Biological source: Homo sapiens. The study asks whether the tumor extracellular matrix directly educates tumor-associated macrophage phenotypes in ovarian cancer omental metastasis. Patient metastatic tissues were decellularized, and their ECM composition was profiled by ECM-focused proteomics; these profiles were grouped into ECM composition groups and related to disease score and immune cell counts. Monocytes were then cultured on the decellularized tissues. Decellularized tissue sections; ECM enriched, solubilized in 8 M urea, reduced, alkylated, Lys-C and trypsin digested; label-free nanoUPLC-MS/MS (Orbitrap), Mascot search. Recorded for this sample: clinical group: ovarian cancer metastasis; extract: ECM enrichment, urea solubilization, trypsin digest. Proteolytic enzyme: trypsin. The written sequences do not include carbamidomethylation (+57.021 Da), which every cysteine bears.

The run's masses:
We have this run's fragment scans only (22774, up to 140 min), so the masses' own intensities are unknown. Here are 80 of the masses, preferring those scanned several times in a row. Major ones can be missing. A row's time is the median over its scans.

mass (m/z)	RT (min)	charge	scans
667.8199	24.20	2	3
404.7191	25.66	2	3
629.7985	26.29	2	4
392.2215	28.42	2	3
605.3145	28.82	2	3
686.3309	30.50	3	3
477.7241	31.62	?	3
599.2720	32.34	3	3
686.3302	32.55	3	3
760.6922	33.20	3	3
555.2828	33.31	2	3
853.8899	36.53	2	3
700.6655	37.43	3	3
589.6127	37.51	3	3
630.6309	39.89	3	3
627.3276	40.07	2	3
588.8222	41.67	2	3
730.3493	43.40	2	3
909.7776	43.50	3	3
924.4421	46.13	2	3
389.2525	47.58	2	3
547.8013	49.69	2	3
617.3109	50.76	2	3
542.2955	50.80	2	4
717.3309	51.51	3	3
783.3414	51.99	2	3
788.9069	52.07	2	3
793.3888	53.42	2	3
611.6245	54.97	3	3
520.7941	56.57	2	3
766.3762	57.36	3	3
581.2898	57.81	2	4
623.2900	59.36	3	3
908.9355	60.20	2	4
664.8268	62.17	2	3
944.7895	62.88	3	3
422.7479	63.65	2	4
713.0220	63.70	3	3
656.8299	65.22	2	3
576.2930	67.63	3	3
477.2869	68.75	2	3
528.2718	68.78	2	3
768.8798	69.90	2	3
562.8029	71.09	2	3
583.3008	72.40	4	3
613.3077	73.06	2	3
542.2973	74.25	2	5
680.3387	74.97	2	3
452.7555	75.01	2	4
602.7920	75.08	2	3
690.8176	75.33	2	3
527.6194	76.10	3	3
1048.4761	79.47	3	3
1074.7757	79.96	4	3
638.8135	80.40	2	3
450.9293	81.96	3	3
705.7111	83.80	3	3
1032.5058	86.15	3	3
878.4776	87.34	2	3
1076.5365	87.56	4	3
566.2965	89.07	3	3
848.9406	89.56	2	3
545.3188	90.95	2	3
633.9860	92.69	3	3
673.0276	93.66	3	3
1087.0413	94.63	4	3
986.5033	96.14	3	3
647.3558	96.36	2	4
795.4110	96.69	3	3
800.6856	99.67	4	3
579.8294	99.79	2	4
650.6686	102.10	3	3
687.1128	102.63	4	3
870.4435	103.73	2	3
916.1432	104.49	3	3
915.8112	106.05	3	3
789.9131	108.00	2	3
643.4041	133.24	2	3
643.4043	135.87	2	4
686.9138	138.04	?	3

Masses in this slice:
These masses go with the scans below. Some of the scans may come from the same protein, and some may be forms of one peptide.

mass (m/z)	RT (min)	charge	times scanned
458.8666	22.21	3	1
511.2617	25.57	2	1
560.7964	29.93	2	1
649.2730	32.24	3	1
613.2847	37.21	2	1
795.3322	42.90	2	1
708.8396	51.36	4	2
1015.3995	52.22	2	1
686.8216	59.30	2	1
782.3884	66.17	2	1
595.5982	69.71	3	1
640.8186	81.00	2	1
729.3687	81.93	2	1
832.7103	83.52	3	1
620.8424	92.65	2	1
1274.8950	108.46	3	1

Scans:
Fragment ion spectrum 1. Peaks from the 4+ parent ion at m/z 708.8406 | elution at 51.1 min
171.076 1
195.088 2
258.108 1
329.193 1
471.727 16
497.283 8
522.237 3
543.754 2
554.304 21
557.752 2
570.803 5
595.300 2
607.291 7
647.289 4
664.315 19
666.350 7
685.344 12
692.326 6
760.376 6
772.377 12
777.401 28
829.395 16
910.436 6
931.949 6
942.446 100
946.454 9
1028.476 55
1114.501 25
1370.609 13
Top hit: GHNGLQGLP[+15.9949]GIAGHHGDQGAP[+15.9949]GSVGP[+15.9949]AGP[+15.9949]R, probability 0.35
From: Collagen alpha-2(I) chain (COL1A2, P08123), if the peptide is right
Matched peaks: P[+15.9949]G internal (171.076), b2 (195.088), P[+15.9949]GS internal (258.108), y10++ (471.727), b6 (607.291), b7-NH3 (647.289), b7 (664.315), b16++ (760.376), y8 (772.377), b8 (777.401), b19++ (910.436), y10 (942.446), y22++ (1028.476), y15 (1370.609)

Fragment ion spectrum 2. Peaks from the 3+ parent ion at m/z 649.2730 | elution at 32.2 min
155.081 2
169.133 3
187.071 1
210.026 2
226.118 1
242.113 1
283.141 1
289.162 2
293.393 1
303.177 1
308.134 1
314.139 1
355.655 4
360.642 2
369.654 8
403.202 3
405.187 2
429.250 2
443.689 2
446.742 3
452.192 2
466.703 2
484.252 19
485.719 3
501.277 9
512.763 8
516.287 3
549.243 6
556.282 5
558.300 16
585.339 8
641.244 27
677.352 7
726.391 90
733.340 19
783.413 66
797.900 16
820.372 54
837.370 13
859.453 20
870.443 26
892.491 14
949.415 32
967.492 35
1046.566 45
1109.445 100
Top hit: GTHCGQPVCESGCLNGGR, probability 0.99
From: Fibrillin-1 (FBN1, P35555)
Matched peaks: GQP internal (283.141), y3 (289.162), b7-H2O++ (360.642), b7++ (369.654), y4 (403.202), y9-NH3++ (466.703), y5 (516.287), b6 (641.244), y7 (733.340), y8 (820.372), b8 (837.370), y9 (949.415), y10 (1109.445)

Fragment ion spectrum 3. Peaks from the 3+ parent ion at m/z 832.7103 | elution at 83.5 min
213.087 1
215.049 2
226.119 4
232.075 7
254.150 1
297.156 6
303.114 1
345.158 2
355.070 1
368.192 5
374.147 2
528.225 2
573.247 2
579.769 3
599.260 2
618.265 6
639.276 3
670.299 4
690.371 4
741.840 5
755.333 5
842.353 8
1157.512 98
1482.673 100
Top hit: ACLPQAAACAPDLPAFSHGGFSHN, probability 0.90
From: Amine oxidase [copper-containing] 3 (AOC3, Q16853)
Matched peaks: PD internal (213.087), PQ internal (226.119), b2 (232.075), PQA internal (297.156), AAC internal (303.114), b3 (345.158), PQAA internal (368.192), AAAC internal (374.147), PQAAAC internal (599.260), y6 (618.265), y14++ (741.840), y8 (842.353), y11 (1157.512), y14 (1482.673)

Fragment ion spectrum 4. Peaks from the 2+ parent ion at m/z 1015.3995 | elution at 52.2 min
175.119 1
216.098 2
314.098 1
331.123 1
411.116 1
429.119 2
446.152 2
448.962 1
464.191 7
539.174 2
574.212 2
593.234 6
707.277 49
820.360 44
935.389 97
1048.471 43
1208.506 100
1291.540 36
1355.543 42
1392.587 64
Top hit: TNDDQTM[+15.9949]CLDINECER, probability 0.99
From: Fibrillin-1 (FBN1, P35555)
Matched peaks: y1 (175.119), b2 (216.098), b3-NH3 (314.098), b3 (331.123), b4 (446.152), y3 (464.191), b5 (574.212), y4 (593.234), y5 (707.277), y6 (820.360), y7 (935.389), y8 (1048.471), y9 (1208.506), y10-CH4SO (1291.540), y10 (1355.543), y11-CH4SO (1392.587)

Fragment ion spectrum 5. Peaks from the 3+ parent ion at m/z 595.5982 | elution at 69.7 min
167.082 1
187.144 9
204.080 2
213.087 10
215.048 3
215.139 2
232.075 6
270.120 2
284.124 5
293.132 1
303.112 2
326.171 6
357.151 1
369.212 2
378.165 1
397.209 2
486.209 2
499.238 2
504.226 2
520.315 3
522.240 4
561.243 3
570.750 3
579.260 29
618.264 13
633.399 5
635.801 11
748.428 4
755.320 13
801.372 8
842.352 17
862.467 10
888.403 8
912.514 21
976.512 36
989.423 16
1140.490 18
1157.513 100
Relative to scan 3, this peptide measures about 711.34 Da lighter. Recurring here: that scan's b2, y6, y8 and y11.
Top hit: ACAPDLPAFSHGGFSHN, probability 0.99
From: Amine oxidase [copper-containing] 3 (AOC3, Q16853)
Matched peaks: a2 (204.080), PD internal (213.087), b2 (232.075), y2 (270.120), APD internal (284.124), b3 (303.112), PDL internal (326.171), y3 (357.151), y7++ (378.165), APDL internal (397.209), y4-H2O (486.209), y4 (504.226), y5 (561.243), y11-NH3++ (570.750), y11++ (579.260), y6 (618.264), y12++ (635.801), y7 (755.320), y8 (842.352), y9 (989.423), y11-NH3 (1140.490), y11 (1157.513)

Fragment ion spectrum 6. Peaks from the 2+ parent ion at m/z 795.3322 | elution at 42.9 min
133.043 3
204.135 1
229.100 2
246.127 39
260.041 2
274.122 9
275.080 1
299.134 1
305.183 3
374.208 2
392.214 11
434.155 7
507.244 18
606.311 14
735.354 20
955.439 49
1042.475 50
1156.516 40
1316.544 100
Top hit: CICNSGYEVDSTGK, probability 0.99
From: Fibrillin-1 (FBN1, P35555)
Matched peaks: a1 (133.043), y2 (204.135), a2 (246.127), b2 (274.122), CN internal (275.080), y3 (305.183), y4-H2O (374.208), y4 (392.214), b3 (434.155), y5 (507.244), y6 (606.311), y7 (735.354), y9 (955.439), y10 (1042.475), y11 (1156.516), y12 (1316.544)

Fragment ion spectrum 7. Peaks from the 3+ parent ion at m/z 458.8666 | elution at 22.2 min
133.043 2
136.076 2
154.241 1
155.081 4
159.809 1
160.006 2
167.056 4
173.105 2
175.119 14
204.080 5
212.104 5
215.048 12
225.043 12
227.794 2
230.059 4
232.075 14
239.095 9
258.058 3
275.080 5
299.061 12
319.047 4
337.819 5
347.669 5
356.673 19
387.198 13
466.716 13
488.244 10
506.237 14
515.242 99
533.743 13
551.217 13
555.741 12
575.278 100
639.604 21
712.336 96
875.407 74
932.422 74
Top hit: ACNPGYHSTPDR, probability 0.99
From: Fibrillin-1 (FBN1, P35555)
Matched peaks: Imm-C(cam) (133.043), Imm-Y (136.076), PG internal (155.081), y1 (175.119), a2 (204.080), NP internal (212.104), b2 (232.075), CN internal (275.080), y6-H2O++ (347.669), y6++ (356.673), y3 (387.198), y8++ (466.716), y4 (488.244), y9-H2O++ (506.237), y9++ (515.242), y5 (575.278), y6 (712.336), y7 (875.407), y8 (932.422)

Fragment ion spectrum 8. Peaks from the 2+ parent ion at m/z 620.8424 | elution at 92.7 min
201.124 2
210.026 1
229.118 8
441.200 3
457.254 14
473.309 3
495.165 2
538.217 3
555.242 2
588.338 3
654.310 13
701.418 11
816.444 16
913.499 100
Top hit: LDVPDLDNVIK, probability 0.99
From: Very-long-chain 3-oxoacyl-CoA reductase (HSD17B12, Q53GQ0)
Matched peaks: a2 (201.124), b2 (229.118), PDLD internal (441.200), y8++ (457.254), y4 (473.309), PDLDN internal (555.242), y5 (588.338), PDLDNV internal (654.310), y6 (701.418), y7 (816.444), y8 (913.499)

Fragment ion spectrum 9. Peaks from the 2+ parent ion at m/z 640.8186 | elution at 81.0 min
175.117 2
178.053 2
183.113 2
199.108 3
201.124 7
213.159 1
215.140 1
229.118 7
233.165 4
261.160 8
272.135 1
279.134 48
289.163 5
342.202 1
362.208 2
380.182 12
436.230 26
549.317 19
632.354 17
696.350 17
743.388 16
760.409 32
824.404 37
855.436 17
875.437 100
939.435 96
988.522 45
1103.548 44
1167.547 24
Top hit: LDIDQM[+15.9949]IFNR, probability 0.99
From: Amine oxidase [copper-containing] 3 (AOC3, Q16853)
Matched peaks: y1 (175.117), a2 (201.124), b2 (229.118), IF-CO internal (233.165), IF internal (261.160), y2-NH3 (272.135), y2 (289.163), b3 (342.202), y3 (436.230), y4 (549.317), y5-CH4SO (632.354), y5 (696.350), y6-CH4SO (760.409), y6 (824.404), y7-CH4SO (875.437), y7 (939.435), y8-CH4SO (988.522), y9-CH4SO (1103.548), y9 (1167.547)

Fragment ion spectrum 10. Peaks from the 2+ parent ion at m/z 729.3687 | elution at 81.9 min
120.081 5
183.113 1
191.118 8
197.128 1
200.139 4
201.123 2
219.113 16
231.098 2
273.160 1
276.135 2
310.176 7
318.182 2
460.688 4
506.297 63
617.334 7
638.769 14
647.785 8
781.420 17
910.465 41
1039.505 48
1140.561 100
Top hit: FAVTEEFQPVYK, probability 0.99
From: Integrin beta-1 (ITGB1, P05556)
Matched peaks: Imm-F (120.081), VT-H2O internal (183.113), a2 (191.118), PV internal (197.128), VT internal (201.123), b2 (219.113), TE internal (231.098), FQ internal (276.135), y2 (310.176), b3 (318.182), y4 (506.297), y5-NH3 (617.334), y6 (781.420), y7 (910.465), y8 (1039.505), y9 (1140.561)

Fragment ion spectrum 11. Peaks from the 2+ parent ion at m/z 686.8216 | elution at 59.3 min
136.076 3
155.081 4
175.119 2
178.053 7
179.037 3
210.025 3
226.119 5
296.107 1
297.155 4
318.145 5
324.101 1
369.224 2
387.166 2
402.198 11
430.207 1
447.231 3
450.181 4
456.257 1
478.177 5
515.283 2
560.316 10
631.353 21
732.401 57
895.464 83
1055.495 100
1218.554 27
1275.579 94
Top hit: PGYCYTALTNGR, probability 0.99
From: Fibrillin-1 (FBN1, P35555)
Matched peaks: Imm-Y (136.076), b2 (155.081), y1 (175.119), YC-CO internal (296.107), b3 (318.145), YC internal (324.101), y4-NH3 (430.207), y4 (447.231), a4 (450.181), b4 (478.177), y5 (560.316), y6 (631.353), y7 (732.401), y8 (895.464), y9 (1055.495), y10 (1218.554), y11 (1275.579)

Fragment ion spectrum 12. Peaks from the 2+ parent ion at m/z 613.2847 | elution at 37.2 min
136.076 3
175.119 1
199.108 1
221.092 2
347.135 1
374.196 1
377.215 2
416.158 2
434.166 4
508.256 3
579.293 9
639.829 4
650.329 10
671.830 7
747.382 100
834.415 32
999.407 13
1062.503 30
Top hit: YGGNSPAAMTTR, probability 0.99
From: Amine oxidase [copper-containing] 3 (AOC3, Q16853)
Matched peaks: Imm-Y (136.076), y1 (175.119), b2 (221.092), y7++ (374.196), y3 (377.215), y4 (508.256), y5 (579.293), y6 (650.329), y7 (747.382), y8 (834.415), y11 (1062.503)

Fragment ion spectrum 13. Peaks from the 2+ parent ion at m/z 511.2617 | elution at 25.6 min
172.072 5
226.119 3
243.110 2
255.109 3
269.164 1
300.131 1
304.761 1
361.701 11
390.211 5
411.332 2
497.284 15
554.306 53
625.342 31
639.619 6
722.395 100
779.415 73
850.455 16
Top hit: GNAGPAGPAGPR, probability 0.99
From: Collagen alpha-2(I) chain (COL1A2, P08123)
Matched peaks: b2 (172.072), AGP internal (226.119), b3 (243.110), b4 (300.131), y8++ (361.701), y9++ (390.211), y5 (497.284), y6 (554.306), y7 (625.342), y8 (722.395), y9 (779.415), y10 (850.455)

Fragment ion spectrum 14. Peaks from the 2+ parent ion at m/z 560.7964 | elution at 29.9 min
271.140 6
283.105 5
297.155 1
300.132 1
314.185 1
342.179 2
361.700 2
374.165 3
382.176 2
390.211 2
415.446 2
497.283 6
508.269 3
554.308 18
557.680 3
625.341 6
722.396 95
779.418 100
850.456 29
Relative to scan 13, the neutral mass is about 99.07 Da heavier. Shared peaks include scan 13's y5, y6, y7, y8, y8++, y9, y9++ and y10. Moved by the same mass: scan 13's b2 to 271.140 (b3 here), b3 to 342.179 (b4 here).
Top hit: VGNAGPAGPAGPR, probability 0.99
From: Collagen alpha-2(I) chain (COL1A2, P08123)
Matched peaks: b3 (271.140), AGPA internal (297.155), GNAG internal (300.132), a4 (314.185), b4 (342.179), y8++ (361.700), b5-NH3 (382.176), y9++ (390.211), y5 (497.283), y6 (554.308), y7 (625.341), y8 (722.396), y9 (779.418), y10 (850.456)

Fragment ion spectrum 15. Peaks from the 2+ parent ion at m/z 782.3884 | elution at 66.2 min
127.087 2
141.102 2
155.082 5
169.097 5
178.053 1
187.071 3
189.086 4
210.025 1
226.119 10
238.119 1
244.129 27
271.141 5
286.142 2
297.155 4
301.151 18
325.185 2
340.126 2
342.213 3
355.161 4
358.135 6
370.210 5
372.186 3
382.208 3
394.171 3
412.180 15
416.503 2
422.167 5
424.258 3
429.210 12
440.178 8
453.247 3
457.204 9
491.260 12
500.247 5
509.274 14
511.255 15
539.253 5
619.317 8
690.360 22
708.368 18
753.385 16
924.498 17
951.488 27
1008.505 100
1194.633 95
Top hit: GENGVVGPTGPVGAAGPAG, probability 0.99
From: Collagen alpha-2(I) chain (COL1A2, P08123)
Matched peaks: GP-CO internal (127.087), PA-CO internal (141.102), GP internal (155.082), PA internal (169.097), b2 (187.071), y3-H2O (226.119), y3 (244.129), NGV internal (271.141), AAGP internal (297.155), y4 (301.151), PVGA internal (325.185), b4-H2O (340.126), b4 (358.135), NGVV internal (370.210), y5 (372.186), a5 (429.210), b5-NH3 (440.178), PVGAAG internal (453.247), b5 (457.204), y7 (500.247), PTGPVG internal (509.274), b6-NH3 (539.253), y10 (753.385), y12 (951.488), y13 (1008.505)

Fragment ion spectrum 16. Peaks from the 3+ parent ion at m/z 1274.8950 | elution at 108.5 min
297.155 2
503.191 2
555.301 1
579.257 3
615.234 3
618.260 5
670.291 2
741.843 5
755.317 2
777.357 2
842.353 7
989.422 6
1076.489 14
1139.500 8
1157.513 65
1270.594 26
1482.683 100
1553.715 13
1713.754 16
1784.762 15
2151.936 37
Against scan 3, the neutral mass is about 1326.55 Da heavier. Recurring here: scan 3's y6, y8, y11, y14 and y14++.
Top hit: GDQDAGACEVNPLACLPQAAACAPDLPAFSHGGFSHN, probability 0.90
From: Amine oxidase [copper-containing] 3 (AOC3, Q16853)
Matched peaks: PQA internal (297.155), CEVN internal (503.191), y11++ (579.257), b7 (615.234), y6 (618.260), y14++ (741.843), y7 (755.317), y15++ (777.357), y8 (842.353), y9 (989.422), y21++ (1076.489), y11-H2O (1139.500), y11 (1157.513), y12 (1270.594), y14 (1482.683), y15 (1553.715), y16 (1713.754), y17 (1784.762), y21 (2151.936)

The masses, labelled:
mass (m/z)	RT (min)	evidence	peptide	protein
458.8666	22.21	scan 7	ACNPGYHSTPDR	FBN1
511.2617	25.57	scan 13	GNAGPAGPAGPR	COL1A2
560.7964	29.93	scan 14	VGNAGPAGPAGPR	COL1A2
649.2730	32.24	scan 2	GTHCGQPVCESGCLNGGR	FBN1
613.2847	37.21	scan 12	YGGNSPAAMTTR	AOC3
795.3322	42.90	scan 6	CICNSGYEVDSTGK	FBN1
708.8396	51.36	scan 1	GHNGLQGLP[+15.9949]GIAGHHGDQGAP[+15.9949]GSVGP[+15.9949]AGP[+15.9949]R (only a guess)	COL1A2, if the peptide is right
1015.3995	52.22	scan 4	TNDDQTM[+15.9949]CLDINECER	FBN1
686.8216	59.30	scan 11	PGYCYTALTNGR	FBN1
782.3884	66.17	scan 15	GENGVVGPTGPVGAAGPAG	COL1A2
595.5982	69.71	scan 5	ACAPDLPAFSHGGFSHN	AOC3
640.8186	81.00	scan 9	LDIDQM[+15.9949]IFNR	AOC3
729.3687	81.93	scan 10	FAVTEEFQPVYK	ITGB1
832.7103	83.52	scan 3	ACLPQAAACAPDLPAFSHGGFSHN	AOC3
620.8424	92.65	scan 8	LDVPDLDNVIK	HSD17B12
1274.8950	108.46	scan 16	GDQDAGACEVNPLACLPQAAACAPDLPAFSHGGFSHN	AOC3

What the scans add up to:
- Scans 2, 4, 6, 7 and 11: 5 peptides of Fibrillin-1 (FBN1, P35555). These scans cover residues 142-159, 333-344, 748-761, 1181-1192 and 1882-1897 of its 2871 residues.
- Scans 3, 5, 9, 12 and 16: 5 peptides of Amine oxidase [copper-containing] 3 (AOC3, Q16853). These scans cover residues 177-186, 372-383 and 727-763 of its 763 residues.
- Scans 13, 14 and 15: 3 peptides of Collagen alpha-2(I) chain (COL1A2, P08123). These scans cover residues 270-282 and 748-766 of its 1366 residues. Scan 1 may belong here too.